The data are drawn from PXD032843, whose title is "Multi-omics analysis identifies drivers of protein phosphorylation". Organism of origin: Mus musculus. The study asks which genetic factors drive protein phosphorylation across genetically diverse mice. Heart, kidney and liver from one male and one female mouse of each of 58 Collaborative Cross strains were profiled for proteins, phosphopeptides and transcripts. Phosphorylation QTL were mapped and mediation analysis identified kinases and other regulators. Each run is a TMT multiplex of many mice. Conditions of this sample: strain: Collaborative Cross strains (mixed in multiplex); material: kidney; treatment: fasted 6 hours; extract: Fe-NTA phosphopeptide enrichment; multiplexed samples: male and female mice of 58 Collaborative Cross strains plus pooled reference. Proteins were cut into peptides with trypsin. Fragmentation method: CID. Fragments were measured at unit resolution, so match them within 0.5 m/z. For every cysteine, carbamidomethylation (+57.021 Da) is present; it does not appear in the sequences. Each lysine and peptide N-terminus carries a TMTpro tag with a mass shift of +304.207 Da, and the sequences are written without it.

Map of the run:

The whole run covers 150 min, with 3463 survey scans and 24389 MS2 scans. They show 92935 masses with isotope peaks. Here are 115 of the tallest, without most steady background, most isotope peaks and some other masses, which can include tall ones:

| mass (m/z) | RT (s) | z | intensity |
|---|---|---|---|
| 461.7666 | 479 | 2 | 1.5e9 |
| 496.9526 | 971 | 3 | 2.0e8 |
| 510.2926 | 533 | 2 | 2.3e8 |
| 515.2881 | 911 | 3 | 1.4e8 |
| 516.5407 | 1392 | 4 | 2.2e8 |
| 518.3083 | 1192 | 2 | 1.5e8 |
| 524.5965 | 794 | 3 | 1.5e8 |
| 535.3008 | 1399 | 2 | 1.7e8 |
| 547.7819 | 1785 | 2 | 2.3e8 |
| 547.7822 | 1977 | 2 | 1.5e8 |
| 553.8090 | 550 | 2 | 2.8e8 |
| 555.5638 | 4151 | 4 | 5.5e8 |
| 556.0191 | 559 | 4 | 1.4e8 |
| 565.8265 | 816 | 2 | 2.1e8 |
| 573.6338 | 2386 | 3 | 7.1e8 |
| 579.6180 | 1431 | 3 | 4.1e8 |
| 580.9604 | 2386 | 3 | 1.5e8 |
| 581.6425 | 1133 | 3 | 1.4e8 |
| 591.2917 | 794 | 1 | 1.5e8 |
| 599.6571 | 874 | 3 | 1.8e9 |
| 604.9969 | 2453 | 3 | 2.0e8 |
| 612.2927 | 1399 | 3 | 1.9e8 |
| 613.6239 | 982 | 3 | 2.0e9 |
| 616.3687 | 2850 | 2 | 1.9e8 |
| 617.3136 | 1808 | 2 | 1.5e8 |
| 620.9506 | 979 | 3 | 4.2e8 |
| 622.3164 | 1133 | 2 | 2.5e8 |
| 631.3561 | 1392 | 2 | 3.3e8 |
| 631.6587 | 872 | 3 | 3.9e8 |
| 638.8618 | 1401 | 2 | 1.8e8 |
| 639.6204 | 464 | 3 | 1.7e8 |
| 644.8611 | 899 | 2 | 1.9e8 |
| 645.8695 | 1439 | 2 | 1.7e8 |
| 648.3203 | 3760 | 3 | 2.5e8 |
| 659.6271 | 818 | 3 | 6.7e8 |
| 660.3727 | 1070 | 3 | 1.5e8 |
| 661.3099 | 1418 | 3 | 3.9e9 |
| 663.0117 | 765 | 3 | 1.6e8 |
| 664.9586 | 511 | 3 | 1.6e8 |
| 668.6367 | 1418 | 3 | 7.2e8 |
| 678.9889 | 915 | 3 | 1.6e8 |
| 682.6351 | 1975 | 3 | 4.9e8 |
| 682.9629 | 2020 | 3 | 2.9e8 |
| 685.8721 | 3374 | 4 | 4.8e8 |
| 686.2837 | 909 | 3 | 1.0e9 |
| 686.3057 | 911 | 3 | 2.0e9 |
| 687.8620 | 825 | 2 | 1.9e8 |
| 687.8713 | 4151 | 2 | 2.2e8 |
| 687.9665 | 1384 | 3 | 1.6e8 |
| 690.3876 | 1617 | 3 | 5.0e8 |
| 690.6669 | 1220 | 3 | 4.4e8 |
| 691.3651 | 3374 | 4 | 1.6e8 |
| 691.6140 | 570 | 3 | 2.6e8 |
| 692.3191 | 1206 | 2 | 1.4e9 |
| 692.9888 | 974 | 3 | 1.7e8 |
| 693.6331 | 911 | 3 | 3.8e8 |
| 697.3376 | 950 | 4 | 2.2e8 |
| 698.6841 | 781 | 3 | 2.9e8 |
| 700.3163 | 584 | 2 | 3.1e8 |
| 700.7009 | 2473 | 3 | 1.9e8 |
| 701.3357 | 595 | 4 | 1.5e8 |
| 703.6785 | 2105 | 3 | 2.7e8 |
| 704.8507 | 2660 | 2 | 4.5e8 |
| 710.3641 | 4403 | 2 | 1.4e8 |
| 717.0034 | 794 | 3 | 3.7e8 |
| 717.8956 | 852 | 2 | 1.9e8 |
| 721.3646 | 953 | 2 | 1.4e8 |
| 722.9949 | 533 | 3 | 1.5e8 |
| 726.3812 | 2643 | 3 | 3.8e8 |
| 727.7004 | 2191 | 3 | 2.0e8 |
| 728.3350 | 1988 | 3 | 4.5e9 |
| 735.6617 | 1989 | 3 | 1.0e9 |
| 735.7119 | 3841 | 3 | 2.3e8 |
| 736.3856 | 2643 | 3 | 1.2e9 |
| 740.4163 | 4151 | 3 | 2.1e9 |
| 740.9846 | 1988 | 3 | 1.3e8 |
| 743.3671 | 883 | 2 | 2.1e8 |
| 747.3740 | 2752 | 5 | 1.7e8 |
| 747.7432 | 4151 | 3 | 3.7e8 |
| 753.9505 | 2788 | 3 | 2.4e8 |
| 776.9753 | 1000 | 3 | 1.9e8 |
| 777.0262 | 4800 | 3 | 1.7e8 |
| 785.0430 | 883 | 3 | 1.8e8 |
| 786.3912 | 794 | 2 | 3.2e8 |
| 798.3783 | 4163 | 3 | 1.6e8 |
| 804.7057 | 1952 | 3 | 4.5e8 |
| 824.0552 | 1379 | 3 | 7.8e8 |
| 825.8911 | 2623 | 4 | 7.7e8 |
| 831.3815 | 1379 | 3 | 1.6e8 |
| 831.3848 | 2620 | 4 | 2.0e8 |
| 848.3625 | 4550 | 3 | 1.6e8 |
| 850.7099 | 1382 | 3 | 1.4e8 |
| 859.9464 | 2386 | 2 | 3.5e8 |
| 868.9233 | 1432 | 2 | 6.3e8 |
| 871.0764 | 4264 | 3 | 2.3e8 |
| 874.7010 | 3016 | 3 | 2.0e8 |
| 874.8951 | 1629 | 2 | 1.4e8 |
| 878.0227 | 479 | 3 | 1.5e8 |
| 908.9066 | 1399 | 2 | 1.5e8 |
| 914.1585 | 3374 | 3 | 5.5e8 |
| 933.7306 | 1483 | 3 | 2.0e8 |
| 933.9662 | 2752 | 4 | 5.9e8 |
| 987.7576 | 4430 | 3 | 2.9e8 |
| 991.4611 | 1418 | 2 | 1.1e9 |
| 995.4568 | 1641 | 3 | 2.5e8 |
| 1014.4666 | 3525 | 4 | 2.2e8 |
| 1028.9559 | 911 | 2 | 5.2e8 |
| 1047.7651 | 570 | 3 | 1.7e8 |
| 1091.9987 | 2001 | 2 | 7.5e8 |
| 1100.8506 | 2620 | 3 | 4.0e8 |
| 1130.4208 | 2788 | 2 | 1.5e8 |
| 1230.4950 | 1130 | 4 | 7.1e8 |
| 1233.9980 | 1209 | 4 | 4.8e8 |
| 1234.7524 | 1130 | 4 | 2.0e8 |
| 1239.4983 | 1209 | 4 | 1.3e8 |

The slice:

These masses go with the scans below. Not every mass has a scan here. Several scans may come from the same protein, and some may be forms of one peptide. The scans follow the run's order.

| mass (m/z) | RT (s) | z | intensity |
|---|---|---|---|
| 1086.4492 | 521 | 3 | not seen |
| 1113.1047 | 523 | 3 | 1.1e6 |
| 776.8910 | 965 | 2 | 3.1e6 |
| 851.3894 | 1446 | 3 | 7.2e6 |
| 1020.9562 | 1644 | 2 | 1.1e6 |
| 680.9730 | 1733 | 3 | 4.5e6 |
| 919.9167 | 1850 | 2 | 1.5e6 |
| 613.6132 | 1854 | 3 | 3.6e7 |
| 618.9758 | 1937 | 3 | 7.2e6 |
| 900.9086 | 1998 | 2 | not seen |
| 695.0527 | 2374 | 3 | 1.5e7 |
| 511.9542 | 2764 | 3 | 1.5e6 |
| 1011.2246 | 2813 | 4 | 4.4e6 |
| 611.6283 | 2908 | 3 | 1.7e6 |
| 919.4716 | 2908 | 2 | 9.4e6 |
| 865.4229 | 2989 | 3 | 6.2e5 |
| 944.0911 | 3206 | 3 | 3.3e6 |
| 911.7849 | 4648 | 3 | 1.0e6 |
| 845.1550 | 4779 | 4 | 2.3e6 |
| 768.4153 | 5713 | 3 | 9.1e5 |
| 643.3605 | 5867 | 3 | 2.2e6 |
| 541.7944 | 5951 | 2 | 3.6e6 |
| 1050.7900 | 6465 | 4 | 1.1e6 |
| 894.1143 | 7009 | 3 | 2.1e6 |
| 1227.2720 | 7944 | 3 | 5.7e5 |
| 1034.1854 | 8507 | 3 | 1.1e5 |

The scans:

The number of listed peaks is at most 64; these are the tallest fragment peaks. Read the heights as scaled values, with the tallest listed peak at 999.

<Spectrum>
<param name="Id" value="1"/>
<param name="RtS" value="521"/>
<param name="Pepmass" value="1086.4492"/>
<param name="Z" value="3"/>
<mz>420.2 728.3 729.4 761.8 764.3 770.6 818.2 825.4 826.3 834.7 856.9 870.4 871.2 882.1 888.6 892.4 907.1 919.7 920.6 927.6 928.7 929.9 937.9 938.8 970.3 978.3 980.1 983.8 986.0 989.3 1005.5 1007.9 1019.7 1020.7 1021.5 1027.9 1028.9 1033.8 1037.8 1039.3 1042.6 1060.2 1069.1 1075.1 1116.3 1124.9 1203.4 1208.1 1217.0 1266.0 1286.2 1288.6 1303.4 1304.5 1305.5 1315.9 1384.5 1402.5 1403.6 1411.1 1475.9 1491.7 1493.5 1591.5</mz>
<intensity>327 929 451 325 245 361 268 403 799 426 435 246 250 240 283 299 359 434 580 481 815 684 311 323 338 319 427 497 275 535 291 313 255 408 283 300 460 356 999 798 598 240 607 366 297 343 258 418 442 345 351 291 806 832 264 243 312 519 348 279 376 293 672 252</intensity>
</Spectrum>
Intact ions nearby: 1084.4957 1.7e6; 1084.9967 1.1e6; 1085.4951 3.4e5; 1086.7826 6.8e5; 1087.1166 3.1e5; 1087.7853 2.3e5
Candidate peptides:
1. DQSEQETS[+79.9663]DADQHVTSNASDSESSYR 65%
2. DQSEQET[+79.9663]SDADQHVTSNASDSESSYR 25%
Source protein: Isoform 2 of Disks large homolog 1 (Dlg1, Q811D0-2) (or a close relative)
Assignments, assuming the first:
- b1, 420.2
- y6, 728.3
- y6 iso1, 729.4
- b4, 764.3
- y14 2+, 770.6
- y15 2+, 834.7
- b5, 892.4
- y17 2+, 927.6
- b13 2+ or b14-H3PO4 2+, 928.7
- b14 2+, 978.3
- y19-H3PO4 2+ or b15-H2O 2+, 1019.7
- b15 2+, 1028.9
- b19 2+, 1208.1
- y12, 1303.4
- y13, 1402.5
- y13 iso1, 1403.6

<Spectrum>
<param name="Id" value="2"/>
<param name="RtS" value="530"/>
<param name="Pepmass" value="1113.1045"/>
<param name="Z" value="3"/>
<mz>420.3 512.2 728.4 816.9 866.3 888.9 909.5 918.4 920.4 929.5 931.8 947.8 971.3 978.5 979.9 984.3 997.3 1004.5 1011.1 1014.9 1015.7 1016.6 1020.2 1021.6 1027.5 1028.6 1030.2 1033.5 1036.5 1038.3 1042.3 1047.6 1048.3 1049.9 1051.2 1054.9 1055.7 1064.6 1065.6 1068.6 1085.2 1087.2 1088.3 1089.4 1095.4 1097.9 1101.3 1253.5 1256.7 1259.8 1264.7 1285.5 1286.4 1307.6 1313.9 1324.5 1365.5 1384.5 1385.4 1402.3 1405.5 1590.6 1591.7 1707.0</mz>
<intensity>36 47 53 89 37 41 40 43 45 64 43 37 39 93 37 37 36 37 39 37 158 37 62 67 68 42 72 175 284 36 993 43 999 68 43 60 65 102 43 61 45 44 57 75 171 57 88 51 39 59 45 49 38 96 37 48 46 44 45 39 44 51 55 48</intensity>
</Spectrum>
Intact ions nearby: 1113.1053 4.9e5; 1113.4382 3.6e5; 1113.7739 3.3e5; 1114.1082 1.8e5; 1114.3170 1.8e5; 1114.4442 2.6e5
Candidate peptides:
1. DQS[+79.9663]EQETSDADQHVTSNAS[+79.9663]DSESSYR 15%
2. DQSEQETS[+79.9663]DADQHVTSNAS[+79.9663]DSESSYR 15%
3. DQSEQET[+79.9663]SDADQHVTSNAS[+79.9663]DSESSYR 15%
4. DQS[+79.9663]EQETSDADQHVTS[+79.9663]NASDSESSYR 10%
5. something else 45%
Source protein: Isoform 2 of Disks large homolog 1 (Dlg1, Q811D0-2) (or a close relative), if the peptide is right
Assignments, assuming the first:
- b1, 420.3
- y4, 512.2
- y6, 728.4
- y17-H3PO4 2+, 918.4
- y16 2+, 931.8
- y19 2+, 1068.6
- b6, 1101.3
- b20-H3PO4 2+, 1256.7
- y12-H3PO4, 1285.5
- y12-H3PO4 iso1, 1286.4
- y12-H2O, 1365.5
- y13-H3PO4, 1384.5
- y13-H3PO4 iso1, 1385.4
- b11, 1590.6
- b11 iso1, 1591.7

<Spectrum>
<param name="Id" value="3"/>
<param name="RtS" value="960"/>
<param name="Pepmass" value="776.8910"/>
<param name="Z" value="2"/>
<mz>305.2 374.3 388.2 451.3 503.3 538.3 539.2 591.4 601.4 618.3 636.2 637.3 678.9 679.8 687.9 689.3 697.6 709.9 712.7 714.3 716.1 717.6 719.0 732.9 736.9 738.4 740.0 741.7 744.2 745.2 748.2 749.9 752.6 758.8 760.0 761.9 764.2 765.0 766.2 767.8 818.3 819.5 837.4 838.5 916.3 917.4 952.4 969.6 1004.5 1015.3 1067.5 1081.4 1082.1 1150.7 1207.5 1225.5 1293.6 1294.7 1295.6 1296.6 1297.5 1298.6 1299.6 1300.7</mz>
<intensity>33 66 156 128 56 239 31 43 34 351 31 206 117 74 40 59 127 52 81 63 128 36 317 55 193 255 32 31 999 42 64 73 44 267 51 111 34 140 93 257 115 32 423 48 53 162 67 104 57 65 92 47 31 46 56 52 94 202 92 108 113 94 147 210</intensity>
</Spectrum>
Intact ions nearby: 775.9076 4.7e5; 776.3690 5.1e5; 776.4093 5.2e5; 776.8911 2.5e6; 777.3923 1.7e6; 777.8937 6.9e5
Candidate peptides:
1. S[+79.9663]EDAEVSK 99%
Source protein: High mobility group nucleosome-binding domain-containing protein 5 (Hmgn5, Q9JL35)
Assignments:
- y1, 451.3
- b2-H3PO4, 503.3
- y2, 538.3
- y2 iso1, 539.2
- b3-H3PO4, 618.3
- y3, 637.3
- b4-H3PO4, 689.3
- b3, 716.1
- precursor-H2O 2+, 767.8
- b5-H3PO4, 818.3
- y5, 837.4
- y5 iso1, 838.5
- b5, 916.3
- b6-H3PO4, 917.4
- y6, 952.4
- b7-H3PO4, 1004.5
- b6, 1015.3
- y7, 1081.4

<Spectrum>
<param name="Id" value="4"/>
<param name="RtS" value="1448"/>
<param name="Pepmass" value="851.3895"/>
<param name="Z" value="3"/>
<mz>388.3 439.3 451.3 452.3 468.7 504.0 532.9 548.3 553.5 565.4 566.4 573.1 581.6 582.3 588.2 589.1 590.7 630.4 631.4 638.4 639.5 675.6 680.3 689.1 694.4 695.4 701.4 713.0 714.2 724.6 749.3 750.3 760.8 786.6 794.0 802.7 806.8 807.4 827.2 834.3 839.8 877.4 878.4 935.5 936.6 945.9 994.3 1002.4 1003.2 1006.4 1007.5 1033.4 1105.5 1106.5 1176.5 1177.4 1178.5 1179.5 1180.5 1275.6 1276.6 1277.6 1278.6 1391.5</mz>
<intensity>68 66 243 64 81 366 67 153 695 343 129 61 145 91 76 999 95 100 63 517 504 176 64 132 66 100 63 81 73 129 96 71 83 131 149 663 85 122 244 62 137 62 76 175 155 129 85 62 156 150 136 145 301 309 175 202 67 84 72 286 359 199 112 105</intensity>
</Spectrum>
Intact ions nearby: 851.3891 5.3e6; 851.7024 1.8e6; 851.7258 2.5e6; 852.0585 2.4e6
Candidate peptides:
1. EEGEQEVAVDEGS[+79.9663]DENK 99%
Source protein: High mobility group nucleosome-binding domain-containing protein 5 (Hmgn5, Q9JL35)
Assignments:
- y1, 451.3
- y1 iso1, 452.3
- b6 2+, 504.0
- y7-H3PO4 2+, 532.9
- y2-NH3, 548.3
- b7 2+, 553.5
- y2, 565.4
- y2 iso1, 566.4
- b8 2+, 589.1
- y8-H2O 2+, 630.4
- b9 2+, 638.4
- y10-H3PO4 2+, 675.6
- y9 2+, 689.1
- y3, 694.4
- y10 2+, 724.6
- b4, 749.3
- b11 2+, 760.8
- b5, 877.4
- y5-H3PO4, 878.4
- y6-H3PO4, 935.5
- b15 2+, 994.3
- b16-H3PO4 2+, 1002.4
- b6, 1006.4
- y6, 1033.4
- b7, 1105.5
- b8, 1176.5
- y8-H3PO4, 1179.5
- y8-H3PO4 iso1, 1180.5
- b9, 1275.6

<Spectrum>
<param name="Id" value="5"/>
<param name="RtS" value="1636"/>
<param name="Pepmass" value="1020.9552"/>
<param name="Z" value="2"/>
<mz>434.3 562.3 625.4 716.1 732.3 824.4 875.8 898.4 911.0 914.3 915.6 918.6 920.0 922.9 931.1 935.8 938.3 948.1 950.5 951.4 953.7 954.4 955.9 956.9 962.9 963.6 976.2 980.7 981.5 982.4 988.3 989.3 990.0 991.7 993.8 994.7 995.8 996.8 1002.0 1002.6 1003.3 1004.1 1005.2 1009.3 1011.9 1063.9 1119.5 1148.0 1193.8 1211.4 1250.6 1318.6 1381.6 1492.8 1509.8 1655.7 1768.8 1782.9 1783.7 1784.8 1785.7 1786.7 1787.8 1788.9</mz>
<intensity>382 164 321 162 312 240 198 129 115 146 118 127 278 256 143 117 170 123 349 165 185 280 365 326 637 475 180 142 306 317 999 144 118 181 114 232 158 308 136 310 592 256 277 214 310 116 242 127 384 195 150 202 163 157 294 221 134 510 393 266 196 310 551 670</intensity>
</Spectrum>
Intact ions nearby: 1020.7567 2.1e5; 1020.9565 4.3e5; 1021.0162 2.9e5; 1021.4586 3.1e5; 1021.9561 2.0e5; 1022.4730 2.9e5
Candidate peptides:
1. EQMMNSSVSS[+79.9663]GSGSLR 35%
2. EQMMNSSVS[+79.9663]SGSGSLR 35%
3. EQMMNSSVSSGS[+79.9663]GSLR 10%
4. EQMMNSSVSSGSGS[+79.9663]LR 10%
Source protein: Isoform 2 of Disks large homolog 1 (Dlg1, Q811D0-2) (or a close relative)
Assignments, assuming the first:
- b1, 434.3
- b2, 562.3
- y8-H3PO4, 732.3
- b4, 824.4
- y10-H3PO4, 918.6
- b5, 938.3
- precursor-H2O 2+, 1011.9
- y12-H3PO4, 1119.5
- b8, 1211.4
- y13-H3PO4, 1250.6
- y14-H3PO4, 1381.6
- y15-H3PO4, 1509.8
- b14-H3PO4, 1655.7
- b15-H3PO4, 1768.8

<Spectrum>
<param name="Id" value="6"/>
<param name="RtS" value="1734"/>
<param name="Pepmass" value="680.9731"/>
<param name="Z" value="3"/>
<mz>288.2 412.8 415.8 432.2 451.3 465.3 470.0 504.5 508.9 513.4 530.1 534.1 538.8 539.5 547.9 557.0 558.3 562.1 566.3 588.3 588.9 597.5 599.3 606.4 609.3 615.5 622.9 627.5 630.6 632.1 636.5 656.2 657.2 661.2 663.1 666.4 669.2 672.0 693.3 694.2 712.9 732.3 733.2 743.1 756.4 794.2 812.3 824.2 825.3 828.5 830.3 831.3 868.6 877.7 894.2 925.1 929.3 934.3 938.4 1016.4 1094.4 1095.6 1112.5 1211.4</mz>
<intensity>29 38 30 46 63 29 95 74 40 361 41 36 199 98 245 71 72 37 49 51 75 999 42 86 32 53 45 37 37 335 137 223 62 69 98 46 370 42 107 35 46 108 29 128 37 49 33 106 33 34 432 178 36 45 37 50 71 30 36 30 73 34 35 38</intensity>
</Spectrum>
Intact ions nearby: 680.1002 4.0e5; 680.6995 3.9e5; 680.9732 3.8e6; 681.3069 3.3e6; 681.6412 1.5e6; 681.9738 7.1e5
Candidate peptides:
1. EQMMNSSVSSGS[+79.9663]GSLR 70%
2. EQMMNSSVSS[+79.9663]GSGSLR 15%
3. EQMMNSSVSSGSGS[+79.9663]LR 5%
4. EQMMNSSVS[+79.9663]SGSGSLR 5%
Source protein: Isoform 2 of Disks large homolog 1 (Dlg1, Q811D0-2) (or a close relative)
Assignments, assuming the first:
- y2, 288.2
- y8 2+, 415.8
- y4, 432.2
- y9 2+, 465.3
- b6 2+, 513.4
- a2, 534.1
- y6-H3PO4, 558.3
- b8-H2O 2+, 597.5
- y5, 599.3
- b8 2+, 606.4
- y12 2+, 609.3
- y6, 656.2
- y6 iso1, 657.2
- b3, 693.3
- b3 iso1, 694.2
- y8-H3PO4, 732.3
- y8-H3PO4 iso1, 733.2
- y7, 743.1
- b12-H3PO4 2+, 756.4
- b4, 824.2
- b4 iso1, 825.3
- y8, 830.3
- y9, 929.3
- b5, 938.4
- y10, 1016.4
- b7-H2O, 1094.4
- b7-H2O iso1, 1095.6
- b7, 1112.5
- b8, 1211.4

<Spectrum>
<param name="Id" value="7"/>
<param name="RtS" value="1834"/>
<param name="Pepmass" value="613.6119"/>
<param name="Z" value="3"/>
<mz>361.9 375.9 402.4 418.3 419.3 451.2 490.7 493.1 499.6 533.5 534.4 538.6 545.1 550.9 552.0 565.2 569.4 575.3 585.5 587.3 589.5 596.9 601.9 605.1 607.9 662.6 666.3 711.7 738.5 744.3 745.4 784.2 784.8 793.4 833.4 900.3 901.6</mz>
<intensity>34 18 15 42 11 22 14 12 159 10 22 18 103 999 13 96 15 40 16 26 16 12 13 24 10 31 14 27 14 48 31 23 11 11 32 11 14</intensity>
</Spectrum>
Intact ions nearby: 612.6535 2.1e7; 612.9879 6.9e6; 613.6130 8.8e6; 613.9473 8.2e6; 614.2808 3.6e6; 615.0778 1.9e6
Candidate peptides:
1. IPCS[+79.9663]PPHTMGSDR 99%
Source protein: 3',5'-cyclic-AMP phosphodiesterase 4C (Pde4c, Q3UEI1)
Assignments:
- b1, 418.3
- b1 iso1, 419.3
- y9 2+, 499.6
- y5, 565.2
- b7 2+, 587.3
- b4-H3PO4, 744.3
- b12-H3PO4 2+, 784.2

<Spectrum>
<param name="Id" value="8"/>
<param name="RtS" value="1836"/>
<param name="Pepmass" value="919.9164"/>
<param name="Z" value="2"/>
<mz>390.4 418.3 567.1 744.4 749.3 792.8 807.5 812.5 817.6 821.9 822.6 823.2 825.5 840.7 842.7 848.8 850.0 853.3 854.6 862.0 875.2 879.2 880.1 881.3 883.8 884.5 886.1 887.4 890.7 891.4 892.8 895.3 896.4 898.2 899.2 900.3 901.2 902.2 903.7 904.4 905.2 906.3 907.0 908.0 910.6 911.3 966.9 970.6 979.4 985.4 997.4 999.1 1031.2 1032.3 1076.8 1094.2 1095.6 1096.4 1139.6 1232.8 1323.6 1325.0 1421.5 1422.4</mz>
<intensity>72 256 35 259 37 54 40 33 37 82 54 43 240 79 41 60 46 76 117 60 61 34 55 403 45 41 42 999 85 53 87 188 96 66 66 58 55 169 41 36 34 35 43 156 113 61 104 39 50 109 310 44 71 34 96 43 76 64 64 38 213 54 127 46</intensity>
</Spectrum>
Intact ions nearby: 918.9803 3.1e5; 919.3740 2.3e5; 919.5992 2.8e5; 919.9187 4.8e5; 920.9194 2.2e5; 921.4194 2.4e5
Candidate peptides:
1. IPCS[+79.9663]PPHTMGSDR 90%
Source protein: 3',5'-cyclic-AMP phosphodiesterase 4C (Pde4c, Q3UEI1)
Assignments:
- b1, 418.3
- b4-H3PO4, 744.4
- y9-H2O, 979.4
- y9, 997.4
- y12-H3PO4, 1323.6
- y12, 1421.5
- y12 iso1, 1422.4

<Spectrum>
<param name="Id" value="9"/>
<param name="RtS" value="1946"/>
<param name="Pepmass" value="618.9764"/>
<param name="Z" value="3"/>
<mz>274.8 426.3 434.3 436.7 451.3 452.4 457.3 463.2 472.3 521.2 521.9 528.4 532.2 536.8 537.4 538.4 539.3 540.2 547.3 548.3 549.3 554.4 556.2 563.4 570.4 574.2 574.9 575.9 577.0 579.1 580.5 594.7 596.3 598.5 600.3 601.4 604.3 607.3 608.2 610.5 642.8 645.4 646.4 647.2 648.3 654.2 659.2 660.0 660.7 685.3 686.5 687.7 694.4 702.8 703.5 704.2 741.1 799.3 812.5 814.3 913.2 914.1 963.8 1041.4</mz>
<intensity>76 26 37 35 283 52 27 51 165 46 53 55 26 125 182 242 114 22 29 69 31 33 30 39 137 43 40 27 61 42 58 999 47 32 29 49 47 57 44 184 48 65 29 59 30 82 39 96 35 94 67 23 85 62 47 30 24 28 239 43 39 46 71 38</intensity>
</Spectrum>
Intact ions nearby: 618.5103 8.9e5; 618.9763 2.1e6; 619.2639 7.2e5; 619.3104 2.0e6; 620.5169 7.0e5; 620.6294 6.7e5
Candidate peptides:
1. ESGS[+79.9663]PAQEFSK 80%
2. ES[+79.9663]GSPAQEFSK 15%
Source protein: Proline-rich coiled-coil 2B (Prrc2b, F8WHT3)
Assignments, assuming the first:
- y1, 451.3
- y1 iso1, 452.4
- b8-H3PO4 2+, 536.8
- y2, 538.4
- y2 iso1, 539.3
- b9-H3PO4 2+, 610.5
- b4-H3PO4, 647.2
- b4-H3PO4 iso1, 648.3
- b10-H3PO4 2+, 654.2
- y3, 685.3
- b7, 1041.4

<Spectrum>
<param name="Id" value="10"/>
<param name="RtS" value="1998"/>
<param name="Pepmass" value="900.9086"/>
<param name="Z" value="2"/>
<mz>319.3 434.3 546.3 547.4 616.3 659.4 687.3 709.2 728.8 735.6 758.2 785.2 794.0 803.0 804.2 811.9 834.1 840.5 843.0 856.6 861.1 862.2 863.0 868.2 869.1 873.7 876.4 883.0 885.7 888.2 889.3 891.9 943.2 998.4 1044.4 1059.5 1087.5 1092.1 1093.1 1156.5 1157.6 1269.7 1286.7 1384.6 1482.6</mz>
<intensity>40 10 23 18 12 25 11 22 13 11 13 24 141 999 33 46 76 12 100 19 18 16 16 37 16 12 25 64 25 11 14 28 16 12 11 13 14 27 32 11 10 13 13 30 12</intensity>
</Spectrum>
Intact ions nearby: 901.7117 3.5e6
Candidate peptides:
1. TAS[+79.9663]LTSAAS[+79.9663]IDGSR 55%
2. T[+79.9663]ASLTSAAS[+79.9663]IDGSR 30%
Source protein: Protein NDRG2 (Ndrg2, Q9QYG0)
Assignments, assuming the first:
- y3, 319.3
- b3-H3PO4, 546.3
- b4-H3PO4, 659.4
- y7, 785.2
- precursor-H2O 2+, 891.9
- b10-H3PO4, 1269.7
- b11-H3PO4, 1384.6

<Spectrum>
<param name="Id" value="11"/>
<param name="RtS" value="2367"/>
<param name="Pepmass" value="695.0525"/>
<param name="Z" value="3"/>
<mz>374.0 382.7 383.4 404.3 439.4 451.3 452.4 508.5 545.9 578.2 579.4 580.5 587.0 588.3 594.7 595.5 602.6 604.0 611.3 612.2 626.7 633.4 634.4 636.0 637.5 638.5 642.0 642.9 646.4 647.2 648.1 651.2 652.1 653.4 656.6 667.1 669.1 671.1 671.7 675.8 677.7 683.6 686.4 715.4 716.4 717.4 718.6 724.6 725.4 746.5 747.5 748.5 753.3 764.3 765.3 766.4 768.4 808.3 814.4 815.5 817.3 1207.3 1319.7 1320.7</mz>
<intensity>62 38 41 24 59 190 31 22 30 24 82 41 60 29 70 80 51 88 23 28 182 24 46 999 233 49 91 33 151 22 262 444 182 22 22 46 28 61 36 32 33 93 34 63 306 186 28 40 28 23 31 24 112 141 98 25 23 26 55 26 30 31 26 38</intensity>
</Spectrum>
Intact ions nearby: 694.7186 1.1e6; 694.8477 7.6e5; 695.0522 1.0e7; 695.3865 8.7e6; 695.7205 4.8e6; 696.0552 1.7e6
Candidate peptides:
1. VQTT[+79.9663]PPPTIQGQK 70%
2. VQTTPPPT[+79.9663]IQGQK 25%
Source protein: AP2-associated protein kinase 1 (Aak1, Q3UHJ0)
Assignments, assuming the first:
- y4 2+, 382.7
- b1, 404.3
- y1, 451.3
- y1 iso1, 452.4
- y2, 579.4
- y2 iso1, 580.5
- y8 2+, 587.0
- b8 2+, 604.0
- b9-H3PO4 2+, 611.3
- b3, 633.4
- b9-H2O 2+, 651.2
- b10-H2O 2+, 715.4
- b4-H3PO4, 716.4
- b4-H3PO4 iso1, 717.4
- b11 2+, 753.3
- y4, 764.3
- b4, 814.4
- b4 iso1, 815.5
- b9, 1319.7

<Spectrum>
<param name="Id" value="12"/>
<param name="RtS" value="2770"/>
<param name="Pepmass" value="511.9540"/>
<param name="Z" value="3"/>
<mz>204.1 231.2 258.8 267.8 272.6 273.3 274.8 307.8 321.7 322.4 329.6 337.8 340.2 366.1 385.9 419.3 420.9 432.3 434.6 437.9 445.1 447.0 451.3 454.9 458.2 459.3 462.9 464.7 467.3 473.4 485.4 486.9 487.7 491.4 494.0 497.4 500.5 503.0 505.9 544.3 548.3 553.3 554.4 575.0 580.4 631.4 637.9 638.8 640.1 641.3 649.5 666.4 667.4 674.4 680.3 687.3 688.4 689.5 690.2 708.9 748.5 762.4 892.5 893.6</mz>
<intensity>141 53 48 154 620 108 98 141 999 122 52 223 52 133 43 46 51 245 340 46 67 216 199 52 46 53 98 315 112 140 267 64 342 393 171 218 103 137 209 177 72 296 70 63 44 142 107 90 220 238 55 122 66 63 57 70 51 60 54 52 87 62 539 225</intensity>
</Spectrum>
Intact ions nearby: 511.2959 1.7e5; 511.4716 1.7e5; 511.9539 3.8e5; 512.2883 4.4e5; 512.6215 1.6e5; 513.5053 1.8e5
Candidate peptides:
1. RT[+79.9663]PELPLAPR 98%
Source protein: Nuclear receptor corepressor 2 (Ncor2, Q9WU42)
Assignments:
- b1 2+, 231.2
- b2-H3PO4 2+, 272.6
- b4-H3PO4 2+, 385.9
- b4 2+, 434.6
- y8 2+, 447.0
- b5 2+, 491.4
- b2-H3PO4, 544.3
- y5, 553.3
- y5 iso1, 554.4
- b9-H3PO4 2+, 631.4
- b3-H3PO4, 641.3
- y6, 666.4
- y6 iso1, 667.4
- b9 2+, 680.3
- y8, 892.5
- y8 iso1, 893.6

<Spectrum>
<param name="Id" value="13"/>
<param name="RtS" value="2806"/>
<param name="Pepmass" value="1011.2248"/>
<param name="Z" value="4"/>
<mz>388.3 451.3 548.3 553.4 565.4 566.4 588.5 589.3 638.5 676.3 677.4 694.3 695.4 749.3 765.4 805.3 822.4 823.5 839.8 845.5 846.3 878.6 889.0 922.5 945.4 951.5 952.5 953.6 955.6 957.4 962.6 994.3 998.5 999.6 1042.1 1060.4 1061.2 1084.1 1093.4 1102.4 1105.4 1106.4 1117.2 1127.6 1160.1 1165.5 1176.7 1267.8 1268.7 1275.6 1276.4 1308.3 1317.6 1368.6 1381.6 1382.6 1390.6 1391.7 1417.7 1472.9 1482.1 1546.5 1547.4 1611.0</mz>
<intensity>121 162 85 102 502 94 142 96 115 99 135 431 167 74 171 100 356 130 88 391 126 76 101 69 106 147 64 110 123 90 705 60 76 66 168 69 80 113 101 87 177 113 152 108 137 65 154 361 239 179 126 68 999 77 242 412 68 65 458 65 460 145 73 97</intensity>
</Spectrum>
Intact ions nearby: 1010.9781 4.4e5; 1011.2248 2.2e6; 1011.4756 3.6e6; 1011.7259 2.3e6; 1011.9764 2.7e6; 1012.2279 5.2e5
Relative to scan 4, the neutral mass is about 1489.72 Da heavier. Shared peaks include scan 4's b7 2+, b8, b9, b9 2+, b15 2+, y1, y2 and y3.
Candidate peptides:
1. EEGEQEVAVDEGS[+79.9663]DENKVEAEEEGAENK 99%
Source protein: High mobility group nucleosome-binding domain-containing protein 5 (Hmgn5, Q9JL35)
Assignments:
- y1, 451.3
- y2-NH3, 548.3
- b7 2+, 553.4
- y2, 565.4
- y2 iso1, 566.4
- b9 2+, 638.5
- y3-H2O, 676.3
- y3-NH3, 677.4
- y3, 694.3
- y3 iso1, 695.4
- b4, 749.3
- y4, 765.4
- y5-NH3, 805.3
- y5, 822.4
- y5 iso1, 823.5
- b15-H3PO4 2+, 945.4
- y6, 951.5
- y6 iso1, 952.5
- b15 2+, 994.3
- b7, 1105.4
- b7 iso1, 1106.4
- b8, 1176.7
- b17 2+, 1267.8
- b9, 1275.6
- b18-H2O 2+, 1308.3
- b20-H3PO4 2+, 1368.6
- b19 2+, 1381.6
- b10, 1390.6
- b21 2+, 1482.1
- b22 2+, 1546.5
- b23 2+, 1611.0

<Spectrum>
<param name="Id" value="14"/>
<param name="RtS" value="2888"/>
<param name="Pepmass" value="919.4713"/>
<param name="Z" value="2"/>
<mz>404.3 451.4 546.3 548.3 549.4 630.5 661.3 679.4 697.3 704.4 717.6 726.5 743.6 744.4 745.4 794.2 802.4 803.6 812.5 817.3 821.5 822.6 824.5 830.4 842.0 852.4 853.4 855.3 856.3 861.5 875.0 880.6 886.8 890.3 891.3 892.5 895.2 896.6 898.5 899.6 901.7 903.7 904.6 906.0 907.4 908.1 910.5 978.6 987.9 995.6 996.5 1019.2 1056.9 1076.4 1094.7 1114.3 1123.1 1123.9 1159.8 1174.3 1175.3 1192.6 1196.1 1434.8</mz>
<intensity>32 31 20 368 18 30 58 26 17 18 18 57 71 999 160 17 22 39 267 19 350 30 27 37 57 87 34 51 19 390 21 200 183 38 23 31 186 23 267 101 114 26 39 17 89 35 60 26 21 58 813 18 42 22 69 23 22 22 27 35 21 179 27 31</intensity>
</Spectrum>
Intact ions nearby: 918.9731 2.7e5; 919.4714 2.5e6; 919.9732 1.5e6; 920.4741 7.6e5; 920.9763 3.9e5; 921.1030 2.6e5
Candidate peptides:
1. VGS[+79.9663]LTPPSS[+79.9663]PK 50%
2. VGSLT[+79.9663]PPSS[+79.9663]PK 45%
Source protein: AP2-associated protein kinase 1 (Aak1, Q3UHJ0)
Assignments, assuming the first:
- b1, 404.3
- y1, 451.4
- y2, 548.3
- y2 iso1, 549.4
- y4-H3PO4, 704.4
- b5-H3PO4, 744.4
- b5-H3PO4 iso1, 745.4
- y4, 802.4
- b5-H2O, 824.5
- y6-H3PO4, 898.5
- precursor-H2O 2+, 910.5
- y6-H2O, 978.6
- y6, 996.5
- b9-H3PO4 or y8-H2O, 1192.6
- y10, 1434.8

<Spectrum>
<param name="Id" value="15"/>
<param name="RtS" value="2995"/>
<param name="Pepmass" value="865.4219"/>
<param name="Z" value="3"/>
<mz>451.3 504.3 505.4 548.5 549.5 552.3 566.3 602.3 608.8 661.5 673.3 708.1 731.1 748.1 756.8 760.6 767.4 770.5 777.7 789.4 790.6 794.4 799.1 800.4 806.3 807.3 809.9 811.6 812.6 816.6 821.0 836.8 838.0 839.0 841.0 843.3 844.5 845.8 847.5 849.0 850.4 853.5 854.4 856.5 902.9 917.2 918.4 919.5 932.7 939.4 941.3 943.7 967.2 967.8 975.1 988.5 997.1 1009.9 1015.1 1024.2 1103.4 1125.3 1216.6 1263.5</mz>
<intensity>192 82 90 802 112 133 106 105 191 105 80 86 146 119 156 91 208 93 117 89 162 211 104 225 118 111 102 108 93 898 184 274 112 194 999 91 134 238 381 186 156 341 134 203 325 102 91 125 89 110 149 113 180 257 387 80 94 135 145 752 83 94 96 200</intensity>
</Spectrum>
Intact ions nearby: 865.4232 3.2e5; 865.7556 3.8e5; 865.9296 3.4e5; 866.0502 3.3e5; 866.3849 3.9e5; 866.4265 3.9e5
Candidate peptides:
1. IASETHSEGS[+79.9663]EYEELPK 95%
Source protein: Proline-rich coiled-coil 2B (Prrc2b, F8WHT3)
Assignments:
- y1, 451.3
- y2, 548.5
- y2 iso1, 549.5
- b9 2+, 608.8
- y3, 661.5
- b11-H3PO4 2+, 708.1
- b11-H2O 2+, 748.1
- y11-H3PO4 2+, 777.7
- y4, 790.6
- b13 2+, 902.9
- y5, 919.5
- b6, 943.7
- b15-H3PO4 2+, 975.1
- b15 2+, 1024.2
- b9, 1216.6

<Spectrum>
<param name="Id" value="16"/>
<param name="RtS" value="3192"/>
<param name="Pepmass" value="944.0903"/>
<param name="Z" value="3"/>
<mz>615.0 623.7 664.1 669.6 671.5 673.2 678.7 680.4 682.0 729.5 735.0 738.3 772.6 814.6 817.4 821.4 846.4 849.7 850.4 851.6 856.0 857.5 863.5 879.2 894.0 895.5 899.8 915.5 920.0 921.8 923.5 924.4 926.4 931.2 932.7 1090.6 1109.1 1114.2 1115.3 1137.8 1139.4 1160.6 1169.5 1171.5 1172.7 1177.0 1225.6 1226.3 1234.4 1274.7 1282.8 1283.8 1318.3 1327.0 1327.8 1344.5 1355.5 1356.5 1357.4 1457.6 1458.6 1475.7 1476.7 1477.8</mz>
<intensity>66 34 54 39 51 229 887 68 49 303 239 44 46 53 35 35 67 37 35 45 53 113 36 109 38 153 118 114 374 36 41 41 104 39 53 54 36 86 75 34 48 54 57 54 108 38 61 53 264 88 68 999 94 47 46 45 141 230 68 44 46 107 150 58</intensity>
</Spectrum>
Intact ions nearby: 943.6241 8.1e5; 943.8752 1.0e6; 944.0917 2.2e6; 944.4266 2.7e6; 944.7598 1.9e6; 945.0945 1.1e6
Candidate peptides:
1. TLSQSS[+79.9663]ESGTLPSGPPGHTMEVSC 50%
2. TLSQSSES[+79.9663]GTLPSGPPGHTMEVSC 20%
3. TLS[+79.9663]QSSESGTLPSGPPGHTMEVSC 15%
4. TLSQS[+79.9663]SESGTLPSGPPGHTMEVSC 10%
Source protein: Protein NDRG2 (Ndrg2, Q9QYG0)
Assignments, assuming the first:
- y13 2+, 678.7
- y14 2+, 735.0
- y17 2+, 857.5
- y8, 920.0
- y18 2+, 921.8
- y10, 1114.2
- y10 iso1, 1115.3
- y11, 1171.5
- b22-H3PO4 2+, 1234.4
- b10-H2O, 1344.5
- y13, 1355.5
- b11-H2O, 1457.6
- b11-NH3, 1458.6
- b11, 1475.7

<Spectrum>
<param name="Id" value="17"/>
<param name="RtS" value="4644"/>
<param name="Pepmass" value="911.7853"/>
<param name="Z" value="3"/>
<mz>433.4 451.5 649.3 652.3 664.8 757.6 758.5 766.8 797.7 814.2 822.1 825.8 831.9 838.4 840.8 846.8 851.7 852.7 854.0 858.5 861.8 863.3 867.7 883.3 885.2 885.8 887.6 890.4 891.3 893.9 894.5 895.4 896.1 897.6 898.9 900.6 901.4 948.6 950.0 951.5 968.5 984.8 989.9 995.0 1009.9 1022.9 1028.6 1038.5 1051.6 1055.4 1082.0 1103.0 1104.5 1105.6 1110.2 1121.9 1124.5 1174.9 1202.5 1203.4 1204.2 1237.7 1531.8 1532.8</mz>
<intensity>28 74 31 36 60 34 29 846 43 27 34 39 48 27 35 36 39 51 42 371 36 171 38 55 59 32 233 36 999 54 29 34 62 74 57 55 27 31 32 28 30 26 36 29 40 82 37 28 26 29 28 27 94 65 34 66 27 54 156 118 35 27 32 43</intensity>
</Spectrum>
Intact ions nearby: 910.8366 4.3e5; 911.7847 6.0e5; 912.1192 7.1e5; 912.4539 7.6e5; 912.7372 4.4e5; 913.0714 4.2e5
Candidate peptides:
1. QESGS[+79.9663]SLEPPSGLALEDGAHVLR 40%
2. QESGSS[+79.9663]LEPPSGLALEDGAHVLR 40%
3. QES[+79.9663]GSSLEPPSGLALEDGAHVLR 10%
Source protein: Trafficking protein particle complex subunit 10 (Trappc10, Q3TLI0)
Assignments, assuming the first:
- b1, 433.4
- b3, 649.3
- y6, 652.3
- y15 2+, 766.8
- b14 2+, 863.3
- y17 2+, 887.6
- b8-H3PO4, 1104.5
- b21-H3PO4 2+, 1174.9
- b8, 1202.5
- b8 iso1, 1203.4
- y15, 1531.8

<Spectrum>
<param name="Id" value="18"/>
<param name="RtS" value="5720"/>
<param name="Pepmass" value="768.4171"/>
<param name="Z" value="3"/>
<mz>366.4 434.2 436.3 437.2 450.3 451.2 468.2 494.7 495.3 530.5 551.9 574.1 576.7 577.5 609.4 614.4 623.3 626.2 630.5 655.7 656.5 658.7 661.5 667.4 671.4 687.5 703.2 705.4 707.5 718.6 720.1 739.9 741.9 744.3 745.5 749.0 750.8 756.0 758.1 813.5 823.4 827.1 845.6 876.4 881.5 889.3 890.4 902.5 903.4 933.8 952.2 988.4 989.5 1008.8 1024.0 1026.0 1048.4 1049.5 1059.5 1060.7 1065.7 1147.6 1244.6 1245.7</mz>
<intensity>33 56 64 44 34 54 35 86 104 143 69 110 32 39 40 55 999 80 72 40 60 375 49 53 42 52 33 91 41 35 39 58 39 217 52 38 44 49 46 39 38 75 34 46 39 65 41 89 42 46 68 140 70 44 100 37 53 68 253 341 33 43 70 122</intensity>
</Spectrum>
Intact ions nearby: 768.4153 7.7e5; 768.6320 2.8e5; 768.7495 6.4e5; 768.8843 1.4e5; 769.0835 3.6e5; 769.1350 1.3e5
Candidate peptides:
1. EPVDSGVAPVS[+79.9663]PLGGGVILR 99%
Source protein: 3',5'-cyclic-AMP phosphodiesterase 4C (Pde4c, Q3UEI1)
Assignments:
- b1, 434.2
- b7 2+, 494.7
- b8 2+, 530.5
- y11 2+, 574.1
- y13-H3PO4 2+, 609.4
- y6, 614.4
- y12 2+, 623.3
- y13 2+, 658.7
- y7, 671.4
- y15-H3PO4 2+, 687.5
- y9, 881.5
- b6, 889.3
- b6 iso1, 890.4
- b16 2+, 902.5
- b7, 988.4
- b7 iso1, 989.5
- y10, 1048.4
- y11-H3PO4, 1049.5
- b8, 1059.5
- y11, 1147.6
- y12, 1244.6

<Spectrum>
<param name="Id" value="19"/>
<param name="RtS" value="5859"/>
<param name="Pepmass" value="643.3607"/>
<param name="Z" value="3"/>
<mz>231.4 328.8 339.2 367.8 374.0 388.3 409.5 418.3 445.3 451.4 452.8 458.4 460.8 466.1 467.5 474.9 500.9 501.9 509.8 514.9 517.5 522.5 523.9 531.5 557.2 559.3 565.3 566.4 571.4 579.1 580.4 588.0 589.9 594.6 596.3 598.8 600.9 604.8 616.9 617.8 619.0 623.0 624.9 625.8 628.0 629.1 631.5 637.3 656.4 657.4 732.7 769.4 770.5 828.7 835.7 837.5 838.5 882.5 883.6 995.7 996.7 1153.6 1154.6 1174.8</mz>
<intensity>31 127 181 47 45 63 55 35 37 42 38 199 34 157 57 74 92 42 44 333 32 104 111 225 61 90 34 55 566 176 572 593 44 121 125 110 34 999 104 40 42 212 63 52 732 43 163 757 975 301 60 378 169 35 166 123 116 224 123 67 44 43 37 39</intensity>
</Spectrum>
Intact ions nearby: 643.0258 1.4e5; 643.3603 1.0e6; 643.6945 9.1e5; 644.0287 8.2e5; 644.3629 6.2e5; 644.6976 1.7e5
Candidate peptides:
1. RFS[+79.9663]GTLLLPPLSSR 99%
Source protein: 3',5'-cyclic-AMP phosphodiesterase 4C (Pde4c, Q3UEI1)
Assignments:
- y6 2+, 328.8
- b3-H3PO4 2+, 339.2
- b4-H3PO4 2+, 367.8
- b3 2+, 388.3
- b5-H3PO4 2+, 418.3
- y4-NH3, 445.3
- b6-H3PO4 2+, 474.9
- b6 2+, 523.9
- b7-H3PO4 2+, 531.5
- y5, 559.3
- b7-H2O 2+, 571.4
- b7 2+ or a2, 580.4
- b8-H3PO4 2+, 588.0
- b8-H2O 2+, 628.0
- y6, 656.4
- y6 iso1, 657.4
- y7, 769.4
- y7 iso1, 770.5
- b13-H3PO4 2+, 828.7
- y8, 882.5
- y8 iso1, 883.6
- y9, 995.7
- y9 iso1, 996.7
- y11, 1153.6
- y11 iso1, 1154.6
- b8-H3PO4, 1174.8

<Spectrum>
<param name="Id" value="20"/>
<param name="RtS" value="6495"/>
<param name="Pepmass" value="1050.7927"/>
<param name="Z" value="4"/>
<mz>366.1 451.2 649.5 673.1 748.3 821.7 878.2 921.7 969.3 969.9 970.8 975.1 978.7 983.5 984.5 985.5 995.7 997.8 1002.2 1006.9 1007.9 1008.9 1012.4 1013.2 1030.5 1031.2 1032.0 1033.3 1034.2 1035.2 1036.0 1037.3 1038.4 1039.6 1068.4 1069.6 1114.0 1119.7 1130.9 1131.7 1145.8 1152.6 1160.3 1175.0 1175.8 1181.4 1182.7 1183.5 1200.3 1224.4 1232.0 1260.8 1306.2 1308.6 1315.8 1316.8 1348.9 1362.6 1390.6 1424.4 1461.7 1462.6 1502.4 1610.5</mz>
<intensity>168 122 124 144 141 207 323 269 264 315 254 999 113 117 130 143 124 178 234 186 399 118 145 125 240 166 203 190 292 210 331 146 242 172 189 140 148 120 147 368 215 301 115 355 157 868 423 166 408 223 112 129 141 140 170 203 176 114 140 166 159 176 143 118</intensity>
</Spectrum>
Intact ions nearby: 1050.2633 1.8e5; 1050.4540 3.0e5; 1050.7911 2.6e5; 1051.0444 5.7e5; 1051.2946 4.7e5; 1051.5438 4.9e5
Candidate peptides:
1. YQDEEVLPPEHISPQVTNEVLGPELVHVS[+79.9663]EK 98%
Source protein: Isoform 2 of Disks large homolog 1 (Dlg1, Q811D0-2) (or a close relative)
Assignments:
- y1, 451.2
- y4-H3PO4, 748.3
- b12 2+, 878.2
- b5, 969.3
- b14 2+, 969.9
- y23 3+, 975.1
- y5, 983.5
- y6-H3PO4, 984.5
- b15 2+, 1034.2
- b6, 1068.4
- b6 iso1, 1069.6
- y17 2+, 1131.7
- b29-H3PO4 3+ or y19-H3PO4 2+, 1175.0
- b7, 1181.4
- y21 2+, 1348.9
- b22 2+, 1390.6

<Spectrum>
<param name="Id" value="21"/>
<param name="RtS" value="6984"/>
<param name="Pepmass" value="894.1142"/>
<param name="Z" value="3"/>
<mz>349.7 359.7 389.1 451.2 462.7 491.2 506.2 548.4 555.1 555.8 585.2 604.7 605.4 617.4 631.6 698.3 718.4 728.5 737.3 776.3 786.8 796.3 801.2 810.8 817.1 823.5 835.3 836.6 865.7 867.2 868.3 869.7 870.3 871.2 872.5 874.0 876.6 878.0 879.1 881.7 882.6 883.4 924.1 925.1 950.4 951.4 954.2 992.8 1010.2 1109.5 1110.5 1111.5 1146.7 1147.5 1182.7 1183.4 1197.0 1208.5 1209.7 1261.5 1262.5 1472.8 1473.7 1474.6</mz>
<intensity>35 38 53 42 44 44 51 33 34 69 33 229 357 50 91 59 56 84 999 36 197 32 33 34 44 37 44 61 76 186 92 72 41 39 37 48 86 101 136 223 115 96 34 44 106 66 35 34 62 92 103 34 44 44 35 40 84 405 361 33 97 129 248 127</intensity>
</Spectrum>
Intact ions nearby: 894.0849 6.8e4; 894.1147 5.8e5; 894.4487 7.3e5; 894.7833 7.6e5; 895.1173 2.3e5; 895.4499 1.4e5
Candidate peptides:
1. PNS[+79.9663]LAGGQVPNPTLDAFDLVDR 99%
Source protein: Sodium-dependent phosphate transport protein 2C (Slc34a3, Q80SU6)
Assignments:
- y3, 389.1
- b3-H3PO4, 585.2
- y5, 617.4
- y11 2+, 631.6
- b4-H3PO4, 698.3
- y13 2+, 737.3
- y14 2+, 786.8
- b4, 796.3
- b14-H3PO4 2+, 817.1
- y7, 835.3
- b5, 867.2
- b5 iso1, 868.3
- y16 2+, 879.1
- y8, 950.4
- y8 iso1, 951.4
- b8, 1109.5
- b9-H3PO4, 1110.5
- b9-H3PO4 iso1, 1111.5
- b9, 1208.5
- b9 iso1, 1209.7
- y11, 1261.5
- y13, 1472.8

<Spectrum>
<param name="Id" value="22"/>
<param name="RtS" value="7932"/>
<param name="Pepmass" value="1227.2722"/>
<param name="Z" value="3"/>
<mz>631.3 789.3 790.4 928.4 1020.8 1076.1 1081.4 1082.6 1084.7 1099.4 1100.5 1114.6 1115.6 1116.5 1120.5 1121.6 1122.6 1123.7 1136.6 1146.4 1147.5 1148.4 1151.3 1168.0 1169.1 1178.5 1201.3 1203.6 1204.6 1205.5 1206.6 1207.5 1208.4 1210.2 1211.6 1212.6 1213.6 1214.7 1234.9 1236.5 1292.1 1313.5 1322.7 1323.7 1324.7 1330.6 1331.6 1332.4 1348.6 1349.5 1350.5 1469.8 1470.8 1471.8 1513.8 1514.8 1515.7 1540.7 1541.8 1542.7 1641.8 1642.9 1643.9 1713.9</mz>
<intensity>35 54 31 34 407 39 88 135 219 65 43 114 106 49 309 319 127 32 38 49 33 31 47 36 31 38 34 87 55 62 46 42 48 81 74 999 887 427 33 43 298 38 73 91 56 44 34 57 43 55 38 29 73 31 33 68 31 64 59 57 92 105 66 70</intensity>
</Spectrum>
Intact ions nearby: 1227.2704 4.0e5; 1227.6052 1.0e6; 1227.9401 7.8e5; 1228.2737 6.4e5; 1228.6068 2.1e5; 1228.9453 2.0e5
Candidate peptides:
1. LGGS[+79.9663]AESLIPGFQPTQGDAFTTPSFSAGTGLQR 55%
2. LGGSAES[+79.9663]LIPGFQPTQGDAFTTPSFSAGTGLQR 35%
Source protein: a variant or close relative of AP2-associated protein kinase 1 (Aak1, Q3UHJ0)
Assignments, assuming the first:
- y6, 631.3
- y8, 789.3
- y8 iso1, 790.4
- b8-H2O, 1081.4
- b8, 1099.4
- b8 iso1, 1100.5
- b9-H3PO4, 1114.6
- y11, 1120.5
- y12-H2O, 1203.6
- b10-H3PO4, 1211.6
- b9, 1212.6
- b9 iso1, 1213.6
- y13, 1322.7
- b24-H3PO4 2+, 1323.7
- b11-H2O, 1348.6
- y14, 1469.8
- b12, 1513.8
- y15, 1540.7
- y15 iso1, 1541.8
- b13, 1641.8
- b13 iso1, 1642.9

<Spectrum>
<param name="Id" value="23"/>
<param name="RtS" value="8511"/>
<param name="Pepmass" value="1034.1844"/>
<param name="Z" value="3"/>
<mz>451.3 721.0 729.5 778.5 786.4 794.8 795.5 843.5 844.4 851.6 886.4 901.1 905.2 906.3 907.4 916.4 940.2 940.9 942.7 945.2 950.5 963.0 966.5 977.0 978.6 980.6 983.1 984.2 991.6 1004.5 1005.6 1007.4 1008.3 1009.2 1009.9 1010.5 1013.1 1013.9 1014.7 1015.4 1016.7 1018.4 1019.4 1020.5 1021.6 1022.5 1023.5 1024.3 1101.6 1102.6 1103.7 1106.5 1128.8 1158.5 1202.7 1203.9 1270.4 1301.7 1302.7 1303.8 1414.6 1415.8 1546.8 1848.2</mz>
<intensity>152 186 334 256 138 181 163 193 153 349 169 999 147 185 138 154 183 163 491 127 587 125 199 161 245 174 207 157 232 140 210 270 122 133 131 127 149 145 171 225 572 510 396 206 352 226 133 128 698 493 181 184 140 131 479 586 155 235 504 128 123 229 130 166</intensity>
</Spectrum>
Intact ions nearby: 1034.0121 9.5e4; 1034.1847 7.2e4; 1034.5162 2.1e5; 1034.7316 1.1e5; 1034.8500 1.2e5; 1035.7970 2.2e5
Candidate peptides:
1. TSSAAS[+79.9663]DLHGEDMIVTPFAQVLASLR 25%
2. TS[+79.9663]SAASDLHGEDMIVTPFAQVLASLR 25%
3. TSS[+79.9663]AASDLHGEDMIVTPFAQVLASLR 25%
4. T[+79.9663]SSAASDLHGEDMIVTPFAQVLASLR 15%
Source protein: 3',5'-cyclic-AMP phosphodiesterase 4C (Pde4c, Q3UEI1)
Assignments, assuming the first:
- b11 2+, 721.0
- b12-H3PO4 2+, 729.5
- b12 2+, 778.5
- y7, 786.4
- b13-H3PO4 2+, 794.8
- b14-H3PO4 2+, 851.6
- b15-H3PO4 2+, 901.1
- b7-H3PO4, 906.3
- b7-H3PO4 iso1, 907.4
- b15-H2O 2+, 940.9
- b16-H2O 2+, 991.6
- y9 or b7, 1004.5
- y10, 1101.6
- y10 iso1, 1102.6
- y20 2+, 1106.5
- b19 2+, 1158.5
- y11, 1202.7
- y12, 1301.7
- y13 or b25-H3PO4 2+, 1414.6

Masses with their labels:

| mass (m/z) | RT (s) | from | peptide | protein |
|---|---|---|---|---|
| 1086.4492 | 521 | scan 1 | DQSEQETS[+79.9663]DADQHVTSNASDSESSYR (site uncertain) | Dlg1 (or a close relative) |
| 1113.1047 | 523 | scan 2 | DQS[+79.9663]EQETSDADQHVTSNAS[+79.9663]DSESSYR (only a guess) | Dlg1 (or a close relative), if the peptide is right |
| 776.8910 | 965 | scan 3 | S[+79.9663]EDAEVSK | Hmgn5 |
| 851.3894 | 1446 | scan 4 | EEGEQEVAVDEGS[+79.9663]DENK | Hmgn5 |
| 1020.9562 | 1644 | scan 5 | EQMMNSSVSS[+79.9663]GSGSLR (site uncertain) | Dlg1 (or a close relative) |
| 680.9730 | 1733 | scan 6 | EQMMNSSVSSGS[+79.9663]GSLR (site uncertain) | Dlg1 (or a close relative) |
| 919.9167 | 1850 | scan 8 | IPCS[+79.9663]PPHTMGSDR | Pde4c |
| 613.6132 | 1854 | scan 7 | IPCS[+79.9663]PPHTMGSDR | Pde4c |
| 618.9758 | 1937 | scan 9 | ESGS[+79.9663]PAQEFSK (site uncertain) | Prrc2b |
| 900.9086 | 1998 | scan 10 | TAS[+79.9663]LTSAAS[+79.9663]IDGSR (site uncertain) | Ndrg2 |
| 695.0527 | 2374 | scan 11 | VQTT[+79.9663]PPPTIQGQK (site uncertain) | Aak1 |
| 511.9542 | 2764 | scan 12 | RT[+79.9663]PELPLAPR | Ncor2 |
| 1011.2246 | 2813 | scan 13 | EEGEQEVAVDEGS[+79.9663]DENKVEAEEEGAENK | Hmgn5 |
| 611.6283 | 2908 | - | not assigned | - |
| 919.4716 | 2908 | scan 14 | VGS[+79.9663]LTPPSS[+79.9663]PK (site uncertain) | Aak1 |
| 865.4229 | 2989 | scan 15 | IASETHSEGS[+79.9663]EYEELPK | Prrc2b |
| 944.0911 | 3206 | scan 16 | TLSQSS[+79.9663]ESGTLPSGPPGHTMEVSC (site uncertain) | Ndrg2 |
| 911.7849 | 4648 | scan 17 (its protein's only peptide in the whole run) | QESGS[+79.9663]SLEPPSGLALEDGAHVLR (site uncertain) | Trappc10 (rests on one peptide) |
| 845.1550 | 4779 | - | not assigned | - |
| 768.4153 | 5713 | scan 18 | EPVDSGVAPVS[+79.9663]PLGGGVILR | Pde4c |
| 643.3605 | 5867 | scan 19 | RFS[+79.9663]GTLLLPPLSSR | Pde4c |
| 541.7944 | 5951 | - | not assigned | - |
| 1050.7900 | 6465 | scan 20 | YQDEEVLPPEHISPQVTNEVLGPELVHVS[+79.9663]EK | Dlg1 (or a close relative) |
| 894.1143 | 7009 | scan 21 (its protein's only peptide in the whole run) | PNS[+79.9663]LAGGQVPNPTLDAFDLVDR | Slc34a3 (rests on one peptide) |
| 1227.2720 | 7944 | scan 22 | LGGS[+79.9663]AESLIPGFQPTQGDAFTTPSFSAGTGLQR (site uncertain) | a variant or close relative of Aak1 |
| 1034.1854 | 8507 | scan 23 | TSSAAS[+79.9663]DLHGEDMIVTPFAQVLASLR (site uncertain) | Pde4c |

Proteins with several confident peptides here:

- Scans 1, 5, 6 and 20: 3 peptides of Isoform 2 of Disks large homolog 1 (Dlg1, Q811D0-2). These scans cover residues 110-140, 529-544 and 658-683 of its 893 residues. Each could also come from a close relative. Scan 2 may belong here too.
- Scans 3, 4 and 13: 3 peptides of High mobility group nucleosome-binding domain-containing protein 5 (Hmgn5, Q9JL35). These scans cover residues 167-174 and 364-391 of its 406 residues.
- Scans 7, 8, 18, 19 and 23: 4 peptides of 3',5'-cyclic-AMP phosphodiesterase 4C (Pde4c, Q3UEI1). These scans cover residues 18-51, 140-165 and 639-651 of its 686 residues.
- Scans 9 and 15: 2 peptides of Proline-rich coiled-coil 2B (Prrc2b, F8WHT3). These scans cover residues 618-628 and 1145-1161 of its 2230 residues.
- Scans 10 and 16: 2 peptides of Protein NDRG2 (Ndrg2, Q9QYG0). These scans cover residues 330-343 and 348-371 of its 371 residues.
- Scans 11, 14 and 22: 3 peptides of AP2-associated protein kinase 1 (Aak1, Q3UHJ0) or of its close relatives.